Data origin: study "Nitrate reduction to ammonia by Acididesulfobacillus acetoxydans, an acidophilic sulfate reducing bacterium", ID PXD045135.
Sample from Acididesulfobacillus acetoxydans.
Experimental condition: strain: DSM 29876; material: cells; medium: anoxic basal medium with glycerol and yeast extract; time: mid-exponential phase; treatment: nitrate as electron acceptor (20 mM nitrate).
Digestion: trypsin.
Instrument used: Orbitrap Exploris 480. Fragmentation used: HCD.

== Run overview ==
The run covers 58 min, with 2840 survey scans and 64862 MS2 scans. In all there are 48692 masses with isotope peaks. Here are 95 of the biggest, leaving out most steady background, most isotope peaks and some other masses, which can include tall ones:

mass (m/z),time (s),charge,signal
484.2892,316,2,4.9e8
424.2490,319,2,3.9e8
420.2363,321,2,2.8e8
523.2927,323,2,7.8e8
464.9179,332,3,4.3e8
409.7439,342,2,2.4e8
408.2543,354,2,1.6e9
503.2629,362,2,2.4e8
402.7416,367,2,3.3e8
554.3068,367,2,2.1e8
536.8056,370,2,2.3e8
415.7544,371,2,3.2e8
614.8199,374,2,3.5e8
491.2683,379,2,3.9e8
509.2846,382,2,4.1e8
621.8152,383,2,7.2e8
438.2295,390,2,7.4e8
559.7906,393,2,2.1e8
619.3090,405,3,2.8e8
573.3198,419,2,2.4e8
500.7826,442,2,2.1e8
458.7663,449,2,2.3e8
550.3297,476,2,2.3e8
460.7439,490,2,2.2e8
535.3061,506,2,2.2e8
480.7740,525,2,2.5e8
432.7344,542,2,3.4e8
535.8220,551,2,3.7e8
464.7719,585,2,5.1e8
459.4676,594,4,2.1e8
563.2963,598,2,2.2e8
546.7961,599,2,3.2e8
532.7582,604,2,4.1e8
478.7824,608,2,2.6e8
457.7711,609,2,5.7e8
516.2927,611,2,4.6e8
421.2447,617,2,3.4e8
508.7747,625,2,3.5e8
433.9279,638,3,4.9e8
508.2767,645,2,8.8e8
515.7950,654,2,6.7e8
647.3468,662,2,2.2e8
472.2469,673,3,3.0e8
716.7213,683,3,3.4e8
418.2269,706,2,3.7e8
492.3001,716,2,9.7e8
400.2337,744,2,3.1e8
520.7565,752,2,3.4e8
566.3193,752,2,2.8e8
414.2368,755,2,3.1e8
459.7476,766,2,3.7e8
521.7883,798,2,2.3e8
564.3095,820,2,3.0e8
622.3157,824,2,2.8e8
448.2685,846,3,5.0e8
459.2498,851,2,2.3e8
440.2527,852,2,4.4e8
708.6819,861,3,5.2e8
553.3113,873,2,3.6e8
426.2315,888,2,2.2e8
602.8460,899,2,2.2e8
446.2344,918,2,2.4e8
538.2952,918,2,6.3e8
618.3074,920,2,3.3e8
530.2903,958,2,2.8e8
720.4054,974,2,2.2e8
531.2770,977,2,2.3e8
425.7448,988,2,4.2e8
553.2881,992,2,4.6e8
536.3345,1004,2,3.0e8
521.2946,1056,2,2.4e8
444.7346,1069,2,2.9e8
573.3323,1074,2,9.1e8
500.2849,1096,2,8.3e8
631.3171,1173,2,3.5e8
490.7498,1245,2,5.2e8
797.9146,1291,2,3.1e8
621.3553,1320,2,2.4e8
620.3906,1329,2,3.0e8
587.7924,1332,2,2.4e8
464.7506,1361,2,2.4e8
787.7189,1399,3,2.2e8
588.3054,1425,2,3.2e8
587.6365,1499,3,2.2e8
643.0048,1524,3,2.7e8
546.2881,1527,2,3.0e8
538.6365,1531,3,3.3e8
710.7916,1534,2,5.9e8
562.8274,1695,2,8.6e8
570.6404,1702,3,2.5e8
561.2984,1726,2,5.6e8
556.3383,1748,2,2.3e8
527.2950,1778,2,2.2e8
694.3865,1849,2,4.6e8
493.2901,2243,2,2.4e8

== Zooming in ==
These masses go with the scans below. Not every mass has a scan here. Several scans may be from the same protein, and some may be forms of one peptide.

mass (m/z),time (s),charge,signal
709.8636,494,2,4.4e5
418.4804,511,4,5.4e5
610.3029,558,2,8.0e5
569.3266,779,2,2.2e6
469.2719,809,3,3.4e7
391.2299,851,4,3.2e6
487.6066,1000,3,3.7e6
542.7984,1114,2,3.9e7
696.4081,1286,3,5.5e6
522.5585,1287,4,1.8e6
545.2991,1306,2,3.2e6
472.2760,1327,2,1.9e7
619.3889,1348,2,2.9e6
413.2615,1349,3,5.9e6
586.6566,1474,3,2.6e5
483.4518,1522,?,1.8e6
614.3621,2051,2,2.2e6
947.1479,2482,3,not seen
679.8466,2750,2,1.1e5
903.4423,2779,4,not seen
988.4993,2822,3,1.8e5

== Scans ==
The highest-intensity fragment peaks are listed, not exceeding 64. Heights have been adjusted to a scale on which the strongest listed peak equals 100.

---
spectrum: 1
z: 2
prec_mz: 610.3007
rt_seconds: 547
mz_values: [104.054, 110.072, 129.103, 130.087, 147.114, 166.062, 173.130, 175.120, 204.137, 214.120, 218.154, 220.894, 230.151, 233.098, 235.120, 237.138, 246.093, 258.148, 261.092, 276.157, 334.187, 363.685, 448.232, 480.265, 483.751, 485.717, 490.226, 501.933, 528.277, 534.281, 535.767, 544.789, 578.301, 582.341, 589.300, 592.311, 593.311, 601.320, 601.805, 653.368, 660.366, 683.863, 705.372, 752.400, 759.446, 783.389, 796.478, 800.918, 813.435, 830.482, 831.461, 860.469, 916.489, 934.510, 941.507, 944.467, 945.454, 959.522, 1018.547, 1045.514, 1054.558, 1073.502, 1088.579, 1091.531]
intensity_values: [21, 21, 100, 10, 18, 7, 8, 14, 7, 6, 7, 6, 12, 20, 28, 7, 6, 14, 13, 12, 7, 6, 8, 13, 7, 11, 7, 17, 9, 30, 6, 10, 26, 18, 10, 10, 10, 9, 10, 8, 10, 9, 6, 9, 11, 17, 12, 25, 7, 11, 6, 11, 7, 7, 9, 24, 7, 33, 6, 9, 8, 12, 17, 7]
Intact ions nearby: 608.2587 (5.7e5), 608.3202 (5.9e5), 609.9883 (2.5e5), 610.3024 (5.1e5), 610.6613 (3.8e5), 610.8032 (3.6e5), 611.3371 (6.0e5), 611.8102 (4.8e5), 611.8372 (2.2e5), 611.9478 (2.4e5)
Annotated peaks: 147.11 (y1 +K), 276.16 (y2 +E), 660.37 (y5 +RVE), 759.45 (y6 +V), 830.48 (y7 +A), 959.52 (y8 +E), 480.27 (y8(2+)), 1088.58 (y9 +E), 544.79 (y9(2+)), 261.09 (b2 +ME), 944.47 (b8), 1073.50 (b9 +E), 129.10 (y1-H2O), 130.09 (y1-NH3), 258.15 (y2-H2O), 941.51 (y8-H2O), 233.10 (a2), 1045.51 (a9), 601.81 (prec-NH3(2+)), 104.05 (imm(M))
Candidate peptides:
1) MEEAVRVEEK (prob. 0.90)
Protein: Polyribonucleotide nucleotidyltransferase (pnp, A0A8S0WH99)

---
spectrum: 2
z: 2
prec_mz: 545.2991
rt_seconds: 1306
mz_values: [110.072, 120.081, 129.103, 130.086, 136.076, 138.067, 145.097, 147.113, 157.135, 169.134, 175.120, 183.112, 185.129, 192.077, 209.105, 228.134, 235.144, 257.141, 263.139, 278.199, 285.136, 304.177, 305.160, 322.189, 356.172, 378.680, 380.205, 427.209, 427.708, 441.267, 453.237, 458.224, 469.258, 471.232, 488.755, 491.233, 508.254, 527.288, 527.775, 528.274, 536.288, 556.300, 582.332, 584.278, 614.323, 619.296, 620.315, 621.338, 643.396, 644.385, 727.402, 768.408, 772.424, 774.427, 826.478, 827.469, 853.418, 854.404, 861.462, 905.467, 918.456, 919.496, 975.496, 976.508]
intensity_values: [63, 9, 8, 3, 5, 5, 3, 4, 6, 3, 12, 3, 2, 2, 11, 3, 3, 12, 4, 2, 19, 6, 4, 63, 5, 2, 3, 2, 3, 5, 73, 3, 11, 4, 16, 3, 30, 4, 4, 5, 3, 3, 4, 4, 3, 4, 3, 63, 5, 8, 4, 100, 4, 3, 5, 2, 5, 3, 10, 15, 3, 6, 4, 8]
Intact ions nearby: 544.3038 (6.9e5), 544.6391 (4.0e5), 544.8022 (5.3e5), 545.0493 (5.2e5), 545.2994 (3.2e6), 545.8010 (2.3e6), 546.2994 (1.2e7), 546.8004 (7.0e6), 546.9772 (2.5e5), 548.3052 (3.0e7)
Annotated peaks: 175.12 (y1 +R), 508.25 (y4 +GEF), 621.34 (y5 +I), 905.47 (y7 +HF), 453.24 (y7(2+)), 976.51 (y8 +A), 488.76 (y8(2+)), 185.13 (b2 +LA), 322.19 (b3 +H), 469.26 (b4 +F), 768.41 (b7 +IGE), 305.16 (y2-NH3), 304.18 (b3-H2O), 157.14 (a2), 536.29 (prec-H2O(2+)), 209.11 (int(AH)), 257.14 (int(HF-CO)), 285.14 (int(HF)), 356.17 (int(AHF)), 110.07 (imm(H)), 120.08 (imm(F))
Candidate peptides:
1) LAHFIGEFR (prob. 0.99)
Protein: Polyribonucleotide nucleotidyltransferase (pnp, A0A8S0WH99)

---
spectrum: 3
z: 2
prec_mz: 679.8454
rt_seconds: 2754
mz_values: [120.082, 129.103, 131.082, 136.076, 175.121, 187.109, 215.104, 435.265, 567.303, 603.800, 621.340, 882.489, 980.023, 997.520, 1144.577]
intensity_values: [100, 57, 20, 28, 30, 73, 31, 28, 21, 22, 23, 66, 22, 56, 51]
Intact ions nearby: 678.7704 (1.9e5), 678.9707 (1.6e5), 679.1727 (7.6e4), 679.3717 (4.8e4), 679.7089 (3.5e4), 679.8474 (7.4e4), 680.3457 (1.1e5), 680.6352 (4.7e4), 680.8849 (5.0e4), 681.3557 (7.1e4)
Annotated peaks: 175.12 (y1 +R), 435.27 (y3 +FL), 882.49 (y7), 997.52 (y8 +D), 1144.58 (y9 +F), 215.10 (b2 +DV), 187.11 (a2), 120.08 (imm(F)), 136.08 (imm(Y))
Candidate peptides:
1) DVFDGLNYFLR (prob. 0.99)
Protein: Cobalamin (Vitamin B12)-binding domain protein (DEACI_0707, A0A8S0W1W9)

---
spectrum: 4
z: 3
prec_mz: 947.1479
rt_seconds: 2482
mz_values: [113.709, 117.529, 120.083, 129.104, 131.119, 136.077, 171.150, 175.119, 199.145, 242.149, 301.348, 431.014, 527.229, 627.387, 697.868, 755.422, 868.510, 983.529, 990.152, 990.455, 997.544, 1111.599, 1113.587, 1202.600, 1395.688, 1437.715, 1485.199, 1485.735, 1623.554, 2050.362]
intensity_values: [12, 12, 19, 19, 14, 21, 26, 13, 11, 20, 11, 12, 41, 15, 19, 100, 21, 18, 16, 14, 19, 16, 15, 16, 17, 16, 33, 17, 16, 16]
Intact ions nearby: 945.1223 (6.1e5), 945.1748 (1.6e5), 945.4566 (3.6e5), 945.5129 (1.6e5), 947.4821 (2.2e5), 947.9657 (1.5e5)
Annotated peaks: 175.12 (y1 +R), 755.42 (y6), 868.51 (y7 +I), 983.53 (y8 +D), 1111.60 (y9 +Q), 697.87 (y11(2+) +PW), 242.15 (b2 +LQ), 527.23 (int(PWQD)), 136.08 (imm(Y))
Candidate peptides:
1) LQPASGGTAYLEEQPWQDIPSPIWR (prob. 0.90)
Protein: ABC transporter (DEACI_1573, A0A8S0W3F8)

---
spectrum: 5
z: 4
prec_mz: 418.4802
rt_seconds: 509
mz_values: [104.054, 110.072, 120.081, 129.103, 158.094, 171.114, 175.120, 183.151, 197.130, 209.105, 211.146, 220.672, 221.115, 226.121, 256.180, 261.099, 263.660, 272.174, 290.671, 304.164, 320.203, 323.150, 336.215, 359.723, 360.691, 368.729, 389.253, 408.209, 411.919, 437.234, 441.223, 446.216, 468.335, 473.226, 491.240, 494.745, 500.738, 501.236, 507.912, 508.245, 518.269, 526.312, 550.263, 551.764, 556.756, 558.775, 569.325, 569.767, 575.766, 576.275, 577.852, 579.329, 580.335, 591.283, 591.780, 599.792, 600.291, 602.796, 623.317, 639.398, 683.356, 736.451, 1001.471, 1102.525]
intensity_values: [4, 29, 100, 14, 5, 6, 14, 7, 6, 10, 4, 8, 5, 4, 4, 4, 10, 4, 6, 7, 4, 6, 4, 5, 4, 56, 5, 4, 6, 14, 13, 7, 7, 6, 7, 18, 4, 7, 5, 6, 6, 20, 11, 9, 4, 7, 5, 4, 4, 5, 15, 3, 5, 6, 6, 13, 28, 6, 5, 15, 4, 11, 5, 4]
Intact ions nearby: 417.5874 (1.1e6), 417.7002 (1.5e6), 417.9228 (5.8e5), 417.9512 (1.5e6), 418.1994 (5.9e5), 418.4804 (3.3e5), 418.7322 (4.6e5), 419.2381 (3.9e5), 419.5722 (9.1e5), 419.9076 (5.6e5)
Annotated peaks: 175.12 (y1 +R), 437.23 (y7(2+)), 494.75 (y8(2+) +D), 558.78 (y9(2+) +Q), 256.18 (b2 +VR), 468.34 (b4 +LV), 158.09 (y1-NH3), 550.26 (y9-NH3(2+)), 120.08 (b2-NH3(2+))
Candidate peptides:
1) VRLVSQDEREQGVR (prob. 0.90)
Protein: 3-dehydroquinate synthase (aroB, A0A8S0W3E5)
Looks chimeric with: VPLHTLR (2+, m/z 418.26): 197.13 (b2), 389.25 (y3), 526.31 (y4), 639.40 (y5), 736.45 (y6)

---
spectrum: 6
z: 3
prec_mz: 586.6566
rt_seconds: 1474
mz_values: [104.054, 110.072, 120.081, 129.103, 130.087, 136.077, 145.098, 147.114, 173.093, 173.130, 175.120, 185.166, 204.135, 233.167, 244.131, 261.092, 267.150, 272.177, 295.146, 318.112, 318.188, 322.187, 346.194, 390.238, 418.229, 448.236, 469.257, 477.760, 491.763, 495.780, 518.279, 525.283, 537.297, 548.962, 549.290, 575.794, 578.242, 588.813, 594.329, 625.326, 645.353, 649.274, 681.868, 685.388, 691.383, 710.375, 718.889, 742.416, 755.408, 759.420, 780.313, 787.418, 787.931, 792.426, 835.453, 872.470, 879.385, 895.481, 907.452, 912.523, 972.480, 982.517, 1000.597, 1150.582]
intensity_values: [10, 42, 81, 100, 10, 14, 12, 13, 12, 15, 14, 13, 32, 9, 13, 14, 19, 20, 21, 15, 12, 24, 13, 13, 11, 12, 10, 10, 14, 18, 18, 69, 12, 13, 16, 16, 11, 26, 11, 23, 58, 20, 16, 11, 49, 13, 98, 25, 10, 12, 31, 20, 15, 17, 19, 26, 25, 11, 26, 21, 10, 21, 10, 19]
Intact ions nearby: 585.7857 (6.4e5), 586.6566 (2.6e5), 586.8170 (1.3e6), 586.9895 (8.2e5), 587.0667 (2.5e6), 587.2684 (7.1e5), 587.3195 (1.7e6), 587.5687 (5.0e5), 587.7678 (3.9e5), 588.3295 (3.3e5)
Against scan 2, the neutral mass is about 668.36 Da heavier. Recurring here: that scan's b3, b4 and y1. Shifted by that mass, divided by the ion's charge: that scan's y7(2+) to 787.42 (y13(2+) here).
Annotated peaks: 175.12 (y1 +R), 495.78 (y8(2+)), 588.81 (y10(2+) +GE), 645.35 (y11(2+) +I), 718.89 (y12(2+) +F), 787.42 (y13(2+) +H), 525.28 (y13(3+)), 548.96 (y14(3+) +A), 322.19 (b3 +LAH), 469.26 (b4 +F), 792.43 (b14(2+)), 710.38 (y12-NH3(2+)), 110.07 (imm(H)), 120.08 (imm(F))
Candidate peptides:
1) LAHFIGEFRQEALAR (prob. 0.90)
Protein: Polyribonucleotide nucleotidyltransferase (pnp, A0A8S0WH99)
Looks chimeric with: SKGPHGVTAFLVDKDTPGFSVGK (4+, m/z 586.82): 147.11 (y1), 204.14 (y2), 390.24 (y4), 594.33 (y6), 691.38 (y7), 907.45 (y9), 982.52 (b10), 1150.58 (y11)

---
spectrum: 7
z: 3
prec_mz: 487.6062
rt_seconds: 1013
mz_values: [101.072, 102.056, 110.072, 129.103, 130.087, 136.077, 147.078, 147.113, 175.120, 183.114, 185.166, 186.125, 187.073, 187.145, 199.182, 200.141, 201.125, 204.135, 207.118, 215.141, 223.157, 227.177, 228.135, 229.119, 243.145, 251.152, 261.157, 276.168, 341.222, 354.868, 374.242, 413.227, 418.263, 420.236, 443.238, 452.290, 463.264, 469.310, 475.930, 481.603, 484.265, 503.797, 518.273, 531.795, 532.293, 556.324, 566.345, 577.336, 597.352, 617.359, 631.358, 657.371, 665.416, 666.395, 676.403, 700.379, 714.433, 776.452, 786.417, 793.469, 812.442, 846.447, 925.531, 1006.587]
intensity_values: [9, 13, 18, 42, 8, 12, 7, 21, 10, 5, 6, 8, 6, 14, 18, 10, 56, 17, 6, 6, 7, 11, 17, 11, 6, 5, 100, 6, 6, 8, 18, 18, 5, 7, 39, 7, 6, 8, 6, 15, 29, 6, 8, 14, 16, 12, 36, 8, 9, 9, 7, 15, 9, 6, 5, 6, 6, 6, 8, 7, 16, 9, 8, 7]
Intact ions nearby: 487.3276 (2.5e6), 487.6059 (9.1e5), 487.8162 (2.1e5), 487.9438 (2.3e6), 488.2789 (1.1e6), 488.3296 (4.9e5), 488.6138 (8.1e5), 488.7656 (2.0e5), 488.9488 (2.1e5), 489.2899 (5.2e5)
Annotated peaks: 175.12 (y1 +R), 276.17 (y2 +T), 413.23 (y3 +H), 207.12 (y3(2+)), 484.27 (y4 +A), 597.35 (y5 +L), 812.44 (y7 +SQ), 925.53 (y8 +I), 463.26 (y8(2+)), 531.80 (y9(2+) +H), 187.07 (b2 +EG), 657.37 (y12-H2O(2+)), 518.27 (b5-H2O), 631.36 (b6-H2O), 846.45 (b8-H2O), 102.06 (a1), 481.60 (prec-H2O(3+)), 101.07 (imm(Q)), 110.07 (imm(H)), 532.29 (y9(2+) 13C)
Candidate peptides:
1) EGLVHISQLAHTR (prob. 0.99)
Protein: Polyribonucleotide nucleotidyltransferase (pnp, A0A8S0WH99)
Looks chimeric with: TKALYVETIGNPR (3+, m/z 487.94): 443.24 (y4), 556.32 (y5), 577.34 (b5), 676.40 (b6), 786.42 (y7)

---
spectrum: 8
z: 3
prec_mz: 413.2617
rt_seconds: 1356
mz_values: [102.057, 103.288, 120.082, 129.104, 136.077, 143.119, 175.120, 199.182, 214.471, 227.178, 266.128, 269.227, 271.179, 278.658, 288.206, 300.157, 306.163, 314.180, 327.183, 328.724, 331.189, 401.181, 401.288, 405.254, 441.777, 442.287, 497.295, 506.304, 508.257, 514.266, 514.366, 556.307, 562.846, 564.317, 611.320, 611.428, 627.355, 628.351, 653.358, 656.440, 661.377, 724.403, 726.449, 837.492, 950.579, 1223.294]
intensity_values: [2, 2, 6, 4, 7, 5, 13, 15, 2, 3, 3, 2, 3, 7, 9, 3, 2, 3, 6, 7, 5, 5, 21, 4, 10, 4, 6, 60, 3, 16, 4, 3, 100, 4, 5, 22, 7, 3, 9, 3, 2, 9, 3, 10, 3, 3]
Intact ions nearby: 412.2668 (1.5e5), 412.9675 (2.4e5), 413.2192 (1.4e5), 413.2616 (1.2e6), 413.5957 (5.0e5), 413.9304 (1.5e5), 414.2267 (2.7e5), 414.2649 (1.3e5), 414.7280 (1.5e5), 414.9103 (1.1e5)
Annotated peaks: 175.12 (y1 +R), 288.21 (y2 +L), 401.29 (y3 +I), 514.37 (y4 +L), 611.43 (y5 +P), 726.45 (y6 +D), 441.78 (y7(2+) +R), 506.30 (y8(2+) +E), 562.85 (y9(2+) +L), 227.18 (b2 +IL), 627.36 (b5 +ERD), 314.18 (b5(2+)), 724.40 (b6 +P), 837.49 (b7 +L), 950.58 (b8 +I), 271.18 (y2-NH3), 497.30 (y8-H2O(2+)), 199.18 (a2), 401.18 (int(ERD)), 514.27 (int(LERD)), 102.06 (imm(E))
Candidate peptides:
1) ILERDPLILR (prob. 0.99)
Protein: 3-dehydroquinate synthase (aroB, A0A8S0W3E5)

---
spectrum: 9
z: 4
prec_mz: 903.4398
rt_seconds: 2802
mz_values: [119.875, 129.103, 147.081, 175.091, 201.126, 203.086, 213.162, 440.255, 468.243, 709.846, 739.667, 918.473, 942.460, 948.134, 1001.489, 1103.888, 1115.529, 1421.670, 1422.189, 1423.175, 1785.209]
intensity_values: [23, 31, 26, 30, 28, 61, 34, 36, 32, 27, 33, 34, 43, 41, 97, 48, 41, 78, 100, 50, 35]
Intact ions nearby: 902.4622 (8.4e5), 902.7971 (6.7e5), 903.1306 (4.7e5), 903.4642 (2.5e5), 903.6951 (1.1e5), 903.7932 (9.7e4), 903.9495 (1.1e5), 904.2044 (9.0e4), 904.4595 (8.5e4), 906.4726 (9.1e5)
Annotated peaks: 1001.49 (y17(2+)), 1115.53 (y19(2+) +EV), 1421.67 (y25(2+)), 948.13 (y25(3+)), 1103.89 (y30(3+)), 203.09 (b2 +MA), 129.10 (y1-H2O), 175.09 (a2)
Candidate peptides:
1) MAVPAEGIPGDLTEEVGEYAYAKMEEAVRVEEK (prob. 0.60)
2) anything else (prob. 0.40)
Protein: Polyribonucleotide nucleotidyltransferase (pnp, A0A8S0WH99), if the peptide is right

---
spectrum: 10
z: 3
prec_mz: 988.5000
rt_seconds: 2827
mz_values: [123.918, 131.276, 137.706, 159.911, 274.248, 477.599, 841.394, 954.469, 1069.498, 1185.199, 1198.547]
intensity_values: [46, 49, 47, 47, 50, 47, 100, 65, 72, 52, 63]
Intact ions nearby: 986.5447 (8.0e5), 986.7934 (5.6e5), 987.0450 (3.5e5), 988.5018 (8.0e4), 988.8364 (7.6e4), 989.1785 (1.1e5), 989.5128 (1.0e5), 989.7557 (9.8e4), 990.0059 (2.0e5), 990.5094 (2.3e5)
Annotated peaks: 841.39 (y7), 1069.50 (y9 +DL), 1198.55 (y10 +E), 954.47 (b9)
Candidate peptides:
1) IEVSAGHPYPVFLGANLEDLGDYMLSR (prob. 0.60)
2) anything else (prob. 0.40)
Protein: 3-dehydroquinate synthase (aroB, A0A8S0W3E5), if the peptide is right

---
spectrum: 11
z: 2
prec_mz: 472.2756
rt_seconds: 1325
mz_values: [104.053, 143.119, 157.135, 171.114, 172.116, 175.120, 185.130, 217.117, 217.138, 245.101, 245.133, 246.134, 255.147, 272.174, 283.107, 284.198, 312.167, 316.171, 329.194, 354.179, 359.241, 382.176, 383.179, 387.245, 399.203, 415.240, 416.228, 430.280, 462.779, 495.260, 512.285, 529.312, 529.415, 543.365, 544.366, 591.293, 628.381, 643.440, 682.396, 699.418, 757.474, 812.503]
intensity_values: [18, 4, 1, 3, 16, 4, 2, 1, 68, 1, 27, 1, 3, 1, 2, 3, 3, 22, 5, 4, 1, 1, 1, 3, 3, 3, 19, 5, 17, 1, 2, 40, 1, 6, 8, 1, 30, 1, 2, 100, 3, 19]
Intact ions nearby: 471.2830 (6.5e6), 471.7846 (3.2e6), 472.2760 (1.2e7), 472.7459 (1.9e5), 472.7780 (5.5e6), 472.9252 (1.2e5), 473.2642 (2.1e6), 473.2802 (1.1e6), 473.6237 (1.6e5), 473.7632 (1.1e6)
Annotated peaks: 175.12 (y1 +R), 272.17 (y2 +P), 329.19 (y3 +G), 416.23 (y4 +S), 529.31 (y5 +L), 628.38 (y6 +V), 699.42 (y7 +A), 812.50 (y8 +L), 245.13 (b2 +ML), 316.17 (b3 +A), 415.24 (b4 +V), 255.15 (y2-NH3), 312.17 (y3-NH3), 399.20 (y4-NH3), 512.29 (y5-NH3), 682.40 (y7-NH3), 217.14 (a2), 387.25 (a4), 143.12 (int(AV-CO)), 157.14 (int(LA-CO)), 171.11 (int(AV)), 185.13 (int(LA)), 284.20 (int(LAV)), 104.05 (imm(M))
Candidate peptides:
1) MLAVLSGPR (prob. 0.99)
Protein: Polyribonucleotide nucleotidyltransferase (pnp, A0A8S0WH99)

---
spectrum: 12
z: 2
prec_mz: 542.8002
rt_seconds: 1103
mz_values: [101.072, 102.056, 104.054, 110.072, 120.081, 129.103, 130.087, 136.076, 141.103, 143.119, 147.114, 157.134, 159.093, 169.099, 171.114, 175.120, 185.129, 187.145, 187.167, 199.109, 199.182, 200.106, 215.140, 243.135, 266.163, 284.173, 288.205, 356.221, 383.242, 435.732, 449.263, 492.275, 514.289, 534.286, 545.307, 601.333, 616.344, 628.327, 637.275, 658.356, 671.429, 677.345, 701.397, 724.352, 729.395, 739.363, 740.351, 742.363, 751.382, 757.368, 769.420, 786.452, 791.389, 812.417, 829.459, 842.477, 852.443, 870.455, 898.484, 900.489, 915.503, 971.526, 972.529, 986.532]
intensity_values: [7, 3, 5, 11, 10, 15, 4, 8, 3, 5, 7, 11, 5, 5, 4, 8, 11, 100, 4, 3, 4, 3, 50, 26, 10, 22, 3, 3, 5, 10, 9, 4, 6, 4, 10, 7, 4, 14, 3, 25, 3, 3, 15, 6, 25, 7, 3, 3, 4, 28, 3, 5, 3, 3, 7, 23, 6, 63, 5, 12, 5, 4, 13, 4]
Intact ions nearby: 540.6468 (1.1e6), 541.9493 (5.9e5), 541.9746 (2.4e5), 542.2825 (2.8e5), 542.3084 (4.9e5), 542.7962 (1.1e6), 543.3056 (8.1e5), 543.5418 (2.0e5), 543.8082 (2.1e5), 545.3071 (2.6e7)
Annotated peaks: 147.11 (y1 +K), 284.17 (y2 +H), 383.24 (y3 +V), 628.33 (y5 +NM), 757.37 (y6 +E), 870.46 (y7 +L), 435.73 (y7(2+)), 492.28 (y8(2+) +L), 215.14 (b2 +TL), 129.10 (y1-H2O), 130.09 (y1-NH3), 266.16 (y2-H2O), 739.36 (y6-H2O), 852.44 (y7-H2O), 187.15 (a2), 534.29 (prec-NH3(2+)), 243.14 (int(LE)), 356.22 (int(LLE)), 102.06 (imm(E)), 104.05 (imm(M)), 110.07 (imm(H))
Candidate peptides:
1) TLLENMVHK (prob. 0.99)
Protein: Polyribonucleotide nucleotidyltransferase (pnp, A0A8S0WH99)

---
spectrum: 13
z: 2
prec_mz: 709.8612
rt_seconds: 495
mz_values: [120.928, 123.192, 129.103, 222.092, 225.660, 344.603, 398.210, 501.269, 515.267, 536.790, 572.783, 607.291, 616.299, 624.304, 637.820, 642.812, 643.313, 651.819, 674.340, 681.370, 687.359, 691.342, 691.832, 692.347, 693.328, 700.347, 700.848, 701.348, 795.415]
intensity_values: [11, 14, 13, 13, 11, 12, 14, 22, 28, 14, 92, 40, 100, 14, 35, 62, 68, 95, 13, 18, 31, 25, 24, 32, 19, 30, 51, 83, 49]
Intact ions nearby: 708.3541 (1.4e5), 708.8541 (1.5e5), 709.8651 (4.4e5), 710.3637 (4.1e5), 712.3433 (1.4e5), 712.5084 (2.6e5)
Annotated peaks: nothing assigned
Candidate peptides: unassigned

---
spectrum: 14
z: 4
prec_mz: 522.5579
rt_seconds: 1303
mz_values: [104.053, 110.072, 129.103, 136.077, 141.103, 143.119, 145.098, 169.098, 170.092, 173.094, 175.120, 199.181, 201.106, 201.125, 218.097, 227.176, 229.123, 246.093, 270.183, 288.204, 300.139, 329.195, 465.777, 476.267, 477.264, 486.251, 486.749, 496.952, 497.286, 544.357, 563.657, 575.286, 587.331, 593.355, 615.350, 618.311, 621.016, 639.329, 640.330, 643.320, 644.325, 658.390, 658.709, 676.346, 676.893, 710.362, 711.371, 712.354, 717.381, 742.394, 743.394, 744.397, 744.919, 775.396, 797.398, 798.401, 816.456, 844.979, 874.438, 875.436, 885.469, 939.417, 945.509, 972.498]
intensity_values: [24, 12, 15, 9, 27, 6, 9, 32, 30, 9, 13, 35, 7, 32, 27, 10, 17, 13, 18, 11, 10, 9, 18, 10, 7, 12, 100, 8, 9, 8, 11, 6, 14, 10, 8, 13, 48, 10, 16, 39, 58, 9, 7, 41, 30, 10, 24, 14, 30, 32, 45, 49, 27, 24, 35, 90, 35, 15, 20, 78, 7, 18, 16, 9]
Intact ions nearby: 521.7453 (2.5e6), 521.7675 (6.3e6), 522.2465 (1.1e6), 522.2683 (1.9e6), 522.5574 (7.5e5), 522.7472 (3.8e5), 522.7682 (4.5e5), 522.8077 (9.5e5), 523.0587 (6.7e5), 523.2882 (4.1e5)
Annotated peaks: 744.92 (y14(2+)), 496.95 (y14(3+)), 844.98 (y16(2+) +SI), 563.66 (y16(3+)), 587.33 (y17(3+) +A), 621.02 (y18(3+) +T), 658.71 (y19(3+) +I), 227.18 (b2 +II), 129.10 (y1-H2O), 199.18 (a2), 110.07 (imm(H)), 497.29 (y14(3+) 13C)
Candidate peptides:
1) IITASIHPDKIRDVIGPGGK (prob. 0.90)
Protein: Polyribonucleotide nucleotidyltransferase (pnp, A0A8S0WH99)
Looks chimeric with: NMSAYFGPR (2+, m/z 521.75): 175.12 (y1), 246.09 (b2), 329.20 (y3), 476.27 (y4), 639.33 (y5), 710.36 (y6), 797.40 (y7)

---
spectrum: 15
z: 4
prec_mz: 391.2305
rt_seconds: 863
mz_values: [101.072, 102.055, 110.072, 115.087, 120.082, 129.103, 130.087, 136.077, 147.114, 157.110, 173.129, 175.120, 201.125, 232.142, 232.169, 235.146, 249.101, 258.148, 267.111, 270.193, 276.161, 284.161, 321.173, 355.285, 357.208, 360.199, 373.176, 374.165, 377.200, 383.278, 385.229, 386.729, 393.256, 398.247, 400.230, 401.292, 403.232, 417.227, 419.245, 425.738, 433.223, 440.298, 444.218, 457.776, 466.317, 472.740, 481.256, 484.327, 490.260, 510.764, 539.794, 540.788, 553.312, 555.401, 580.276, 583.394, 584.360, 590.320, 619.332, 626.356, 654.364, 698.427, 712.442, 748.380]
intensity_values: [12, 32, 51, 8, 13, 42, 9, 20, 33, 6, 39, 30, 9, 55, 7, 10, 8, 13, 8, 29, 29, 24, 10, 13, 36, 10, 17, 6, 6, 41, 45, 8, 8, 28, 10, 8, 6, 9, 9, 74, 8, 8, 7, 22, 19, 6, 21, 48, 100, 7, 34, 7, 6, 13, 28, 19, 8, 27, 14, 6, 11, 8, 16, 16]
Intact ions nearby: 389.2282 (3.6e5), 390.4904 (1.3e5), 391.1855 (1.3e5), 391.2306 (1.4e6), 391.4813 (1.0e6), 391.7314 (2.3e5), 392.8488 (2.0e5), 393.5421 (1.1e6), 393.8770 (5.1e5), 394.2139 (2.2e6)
Annotated peaks: 175.12 (y1 +R), 232.14 (y2 +G), 444.22 (y4 +PD), 357.21 (y6(2+) +IR), 425.74 (y7(2+) +H), 284.16 (y7(3+)), 490.26 (y8(2+) +E), 539.79 (y9(2+) +V), 360.20 (y9(3+)), 590.32 (y10(2+) +T), 270.19 (b2 +RL), 383.28 (b3 +I), 484.33 (b4 +T), 583.39 (b5 +V), 712.44 (b6 +E), 157.11 (y1-H2O), 417.23 (y7-NH3(2+)), 481.26 (y8-H2O(2+)), 466.32 (b4-H2O), 355.29 (a3), 555.40 (a5), 386.73 (prec-H2O(4+)), 173.13 (int(TV-CO)), 201.13 (int(TV)), 249.10 (int(EH-H2O)), 267.11 (int(EH)), 102.06 (imm(E)), 110.07 (imm(H))
Candidate peptides:
1) RLITVEHIRPDGR (prob. 0.99)
Protein: Polyribonucleotide nucleotidyltransferase (pnp, A0A8S0WH99)

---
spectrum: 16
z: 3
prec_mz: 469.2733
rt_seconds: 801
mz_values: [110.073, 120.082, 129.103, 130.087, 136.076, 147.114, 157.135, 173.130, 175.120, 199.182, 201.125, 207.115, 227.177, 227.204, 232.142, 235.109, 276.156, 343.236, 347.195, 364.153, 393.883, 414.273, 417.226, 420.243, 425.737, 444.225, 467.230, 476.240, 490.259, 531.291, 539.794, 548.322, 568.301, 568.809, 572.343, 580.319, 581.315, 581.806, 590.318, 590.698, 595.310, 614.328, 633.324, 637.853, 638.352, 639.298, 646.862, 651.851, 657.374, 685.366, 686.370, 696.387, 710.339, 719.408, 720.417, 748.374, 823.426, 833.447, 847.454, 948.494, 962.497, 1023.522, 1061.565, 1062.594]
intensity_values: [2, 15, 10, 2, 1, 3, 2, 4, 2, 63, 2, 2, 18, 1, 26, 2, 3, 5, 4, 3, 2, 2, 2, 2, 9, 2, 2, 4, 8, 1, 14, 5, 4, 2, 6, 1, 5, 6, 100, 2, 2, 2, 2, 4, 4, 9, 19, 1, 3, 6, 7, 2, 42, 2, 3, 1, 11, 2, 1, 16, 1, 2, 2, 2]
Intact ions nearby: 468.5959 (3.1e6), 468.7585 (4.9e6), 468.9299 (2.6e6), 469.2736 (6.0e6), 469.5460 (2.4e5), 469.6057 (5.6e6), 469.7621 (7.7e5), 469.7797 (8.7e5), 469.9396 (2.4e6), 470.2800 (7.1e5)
Relative to scan 15, this peptide measures about 156.09 Da lighter. Shared peaks include that scan's y1, y2, y4, y7(2+), y8(2+), y9(2+) and y10(2+). Moved by the same mass: that scan's b3 to 227.18 (b2 here).
Annotated peaks: 175.12 (y1 +R), 232.14 (y2 +G), 444.23 (y4 +PD), 425.74 (y7(2+) +HIR), 490.26 (y8(2+) +E), 539.79 (y9(2+) +V), 590.32 (y10(2+) +T), 393.88 (y10(3+)), 646.86 (y11(2+) +I), 227.18 (b2 +LI), 696.39 (y6-NH3), 833.45 (y7-NH3), 417.23 (y7-NH3(2+)), 1061.57 (y9-NH3), 581.32 (y10-H2O(2+)), 581.81 (y10-NH3(2+)), 637.85 (y11-H2O(2+)), 638.35 (y11-NH3(2+)), 199.18 (a2), 173.13 (int(TV-CO)), 201.13 (int(TV)), 467.23 (int(TVEH)), 110.07 (imm(H))
Candidate peptides:
1) LITVEHIRPDGR (prob. 0.99)
Protein: Polyribonucleotide nucleotidyltransferase (pnp, A0A8S0WH99)
Looks chimeric with: ALRGESAFGTAPVK (3+, m/z 468.60): 147.11 (y1), 343.24 (y3), 414.27 (y4), 572.34 (y6), 614.33 (b6), 685.37 (b7), 719.41 (y7)

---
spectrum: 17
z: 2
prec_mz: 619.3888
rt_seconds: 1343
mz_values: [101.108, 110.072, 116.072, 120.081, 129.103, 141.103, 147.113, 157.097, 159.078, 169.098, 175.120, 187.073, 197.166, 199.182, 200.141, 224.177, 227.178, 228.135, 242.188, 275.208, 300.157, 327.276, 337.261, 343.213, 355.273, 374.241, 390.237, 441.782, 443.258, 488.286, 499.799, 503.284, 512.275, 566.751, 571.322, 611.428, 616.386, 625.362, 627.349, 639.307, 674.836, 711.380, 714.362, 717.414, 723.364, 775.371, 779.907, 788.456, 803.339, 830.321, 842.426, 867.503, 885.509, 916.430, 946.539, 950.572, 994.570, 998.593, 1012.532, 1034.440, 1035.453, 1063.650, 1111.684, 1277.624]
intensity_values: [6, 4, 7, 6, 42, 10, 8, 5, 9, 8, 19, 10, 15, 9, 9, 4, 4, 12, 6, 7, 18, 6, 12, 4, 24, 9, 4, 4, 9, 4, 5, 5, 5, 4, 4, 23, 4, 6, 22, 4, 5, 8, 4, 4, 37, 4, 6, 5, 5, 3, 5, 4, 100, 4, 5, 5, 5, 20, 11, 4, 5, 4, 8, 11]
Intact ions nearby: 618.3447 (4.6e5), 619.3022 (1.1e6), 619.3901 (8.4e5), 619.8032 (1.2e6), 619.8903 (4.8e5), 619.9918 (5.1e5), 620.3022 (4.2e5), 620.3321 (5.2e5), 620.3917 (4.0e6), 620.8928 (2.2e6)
Same neutral mass as scan 8, at another charge and at about the same time. Shared peaks include that scan's b2, b5, b8, y1, y5 and y7(2+).
Annotated peaks: 175.12 (y1 +R), 611.43 (y5), 441.78 (y7(2+) +RD), 227.18 (b2 +IL), 627.35 (b5 +ERD), 950.57 (b8 +PLI), 1063.65 (b9 +L), 994.57 (y8-NH3), 199.18 (a2)
Candidate peptides:
1) ILERDPLILR (prob. 0.90)
Protein: 3-dehydroquinate synthase (aroB, A0A8S0W3E5)
Looks chimeric with: KLIPATLELGGK (2+, m/z 620.39): 147.11 (y1), 242.19 (b2), 355.27 (b3), 374.24 (y4), 503.28 (y5), 717.41 (y7), 788.46 (y8), 885.51 (y9), 998.59 (y10), 1111.68 (y11)

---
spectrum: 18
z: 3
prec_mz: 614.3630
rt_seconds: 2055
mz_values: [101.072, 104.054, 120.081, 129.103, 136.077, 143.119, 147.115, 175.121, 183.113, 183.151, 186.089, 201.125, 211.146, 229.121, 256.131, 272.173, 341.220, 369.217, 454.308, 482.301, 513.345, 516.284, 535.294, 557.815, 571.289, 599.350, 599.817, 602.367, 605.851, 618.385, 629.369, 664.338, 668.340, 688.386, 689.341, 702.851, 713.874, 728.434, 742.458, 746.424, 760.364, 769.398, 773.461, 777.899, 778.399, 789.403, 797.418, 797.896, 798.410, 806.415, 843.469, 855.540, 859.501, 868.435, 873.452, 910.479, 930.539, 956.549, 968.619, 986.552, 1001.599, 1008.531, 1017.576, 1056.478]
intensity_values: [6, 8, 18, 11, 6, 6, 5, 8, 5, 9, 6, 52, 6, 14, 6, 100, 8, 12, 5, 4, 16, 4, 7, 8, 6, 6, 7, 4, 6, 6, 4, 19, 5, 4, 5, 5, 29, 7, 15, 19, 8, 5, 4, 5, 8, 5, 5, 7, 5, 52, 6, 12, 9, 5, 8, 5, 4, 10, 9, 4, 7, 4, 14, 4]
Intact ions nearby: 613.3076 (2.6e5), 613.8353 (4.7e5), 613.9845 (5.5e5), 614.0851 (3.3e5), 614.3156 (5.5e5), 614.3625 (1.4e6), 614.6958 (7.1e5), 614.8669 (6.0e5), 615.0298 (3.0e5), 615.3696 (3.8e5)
Annotated peaks: 147.12 (y1 +K), 513.35 (y5), 742.46 (y7 +TQ), 855.54 (y8 +I), 968.62 (y9 +I), 689.34 (b6), 760.36 (b7 +A), 873.45 (b8 +L), 986.55 (b9 +I), 129.10 (y1-H2O), 201.13 (y2-NH3), 101.07 (imm(Q)), 120.08 (imm(F))
Candidate peptides:
1) FGNIEQALIITQPVVAK (prob. 0.90)
Protein: 3-dehydroquinate synthase (aroB, A0A8S0W3E5)
Looks chimeric with: LPSALFVIDPR (2+, m/z 614.36): 175.12 (y1), 211.15 (b2), 272.17 (y2), 369.22 (b4), 482.30 (b5), 629.37 (b6), 746.42 (y6), 956.55 (b9)

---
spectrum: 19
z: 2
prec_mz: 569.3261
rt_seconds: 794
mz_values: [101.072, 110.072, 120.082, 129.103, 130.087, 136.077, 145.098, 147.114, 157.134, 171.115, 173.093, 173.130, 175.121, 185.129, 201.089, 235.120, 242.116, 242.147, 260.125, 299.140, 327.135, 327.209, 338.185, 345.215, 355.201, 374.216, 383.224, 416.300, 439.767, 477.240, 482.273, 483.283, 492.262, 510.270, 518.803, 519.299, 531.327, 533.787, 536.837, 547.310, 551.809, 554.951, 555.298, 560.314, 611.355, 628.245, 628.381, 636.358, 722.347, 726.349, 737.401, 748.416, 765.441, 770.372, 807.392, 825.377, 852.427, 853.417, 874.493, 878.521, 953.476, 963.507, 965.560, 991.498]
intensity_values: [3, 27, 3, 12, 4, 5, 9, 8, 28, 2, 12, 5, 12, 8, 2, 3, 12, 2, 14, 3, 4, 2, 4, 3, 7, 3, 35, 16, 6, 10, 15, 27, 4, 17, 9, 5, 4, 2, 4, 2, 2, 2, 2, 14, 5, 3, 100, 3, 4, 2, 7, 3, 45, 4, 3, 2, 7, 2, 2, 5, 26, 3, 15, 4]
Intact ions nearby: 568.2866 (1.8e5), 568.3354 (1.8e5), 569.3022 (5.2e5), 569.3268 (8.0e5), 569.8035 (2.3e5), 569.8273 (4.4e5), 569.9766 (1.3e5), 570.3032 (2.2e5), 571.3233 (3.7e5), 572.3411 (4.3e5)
Annotated peaks: 175.12 (y1 +R), 416.30 (y3 +KI), 531.33 (y4 +D), 628.38 (y5 +P), 765.44 (y6 +H), 383.22 (y6(2+)), 878.52 (y7 +I), 439.77 (y7(2+)), 965.56 (y8 +S), 483.28 (y8(2+)), 518.80 (y9(2+) +A), 173.09 (b2 +TA), 260.13 (b3 +S), 510.27 (b5 +IH), 722.35 (b7 +PD), 482.27 (b9(2+) +KI), 611.36 (y5-NH3), 748.42 (y6-NH3), 374.22 (y6-H2O(2+)), 242.12 (b3-H2O), 355.20 (b4-H2O), 492.26 (b5-H2O), 145.10 (a2), 560.31 (prec-H2O(2+)), 235.12 (int(HP)), 338.19 (int(SIH)), 110.07 (imm(H))
Candidate peptides:
1) TASIHPDKIR (prob. 0.99)
Protein: Polyribonucleotide nucleotidyltransferase (pnp, A0A8S0WH99)

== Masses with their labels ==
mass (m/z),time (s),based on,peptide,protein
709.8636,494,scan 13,unknown,-
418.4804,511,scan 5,VRLVSQDEREQGVR,aroB
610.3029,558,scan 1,MEEAVRVEEK,pnp
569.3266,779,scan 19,TASIHPDKIR,pnp
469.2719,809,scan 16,LITVEHIRPDGR,pnp
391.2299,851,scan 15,RLITVEHIRPDGR,pnp
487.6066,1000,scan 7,EGLVHISQLAHTR,pnp
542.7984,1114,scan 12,TLLENMVHK,pnp
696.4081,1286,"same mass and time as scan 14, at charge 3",IITASIHPDKIRDVIGPGGK,pnp
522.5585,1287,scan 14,IITASIHPDKIRDVIGPGGK,pnp
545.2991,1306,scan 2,LAHFIGEFR,pnp
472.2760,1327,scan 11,MLAVLSGPR,pnp
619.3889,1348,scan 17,ILERDPLILR,aroB
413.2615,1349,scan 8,ILERDPLILR,aroB
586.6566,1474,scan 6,LAHFIGEFRQEALAR,pnp
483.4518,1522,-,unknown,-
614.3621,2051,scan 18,FGNIEQALIITQPVVAK,aroB
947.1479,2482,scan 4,LQPASGGTAYLEEQPWQDIPSPIWR,ABC transporter (A0A8S0W3F8)
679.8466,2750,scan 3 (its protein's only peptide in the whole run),DVFDGLNYFLR,Cobalamin (Vitamin B12)-binding domain protein (A0A8S0W1W9) (rests on one peptide)
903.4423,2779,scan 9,MAVPAEGIPGDLTEEVGEYAYAKMEEAVRVEEK (uncertain),"pnp, if the peptide is right"
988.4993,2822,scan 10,IEVSAGHPYPVFLGANLEDLGDYMLSR (uncertain),"aroB, if the peptide is right"

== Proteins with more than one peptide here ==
- Scans 1, 2, 6, 7, 11, 12, 14, 15, 16 and 19: 10 peptides of Polyribonucleotide nucleotidyltransferase (pnp, A0A8S0WH99). These scans cover residues 216-230, 260-269, 300-308, 312-324, 542-550, 560-579 and 657-669 of its 718 residues. Scan 9 may belong here too.
- Scans 5, 8, 17 and 18: 3 peptides of 3-dehydroquinate synthase (aroB, A0A8S0W3E5). These scans cover residues 36-52, 210-219 and 230-243 of its 369 residues. Scan 10 may belong here too.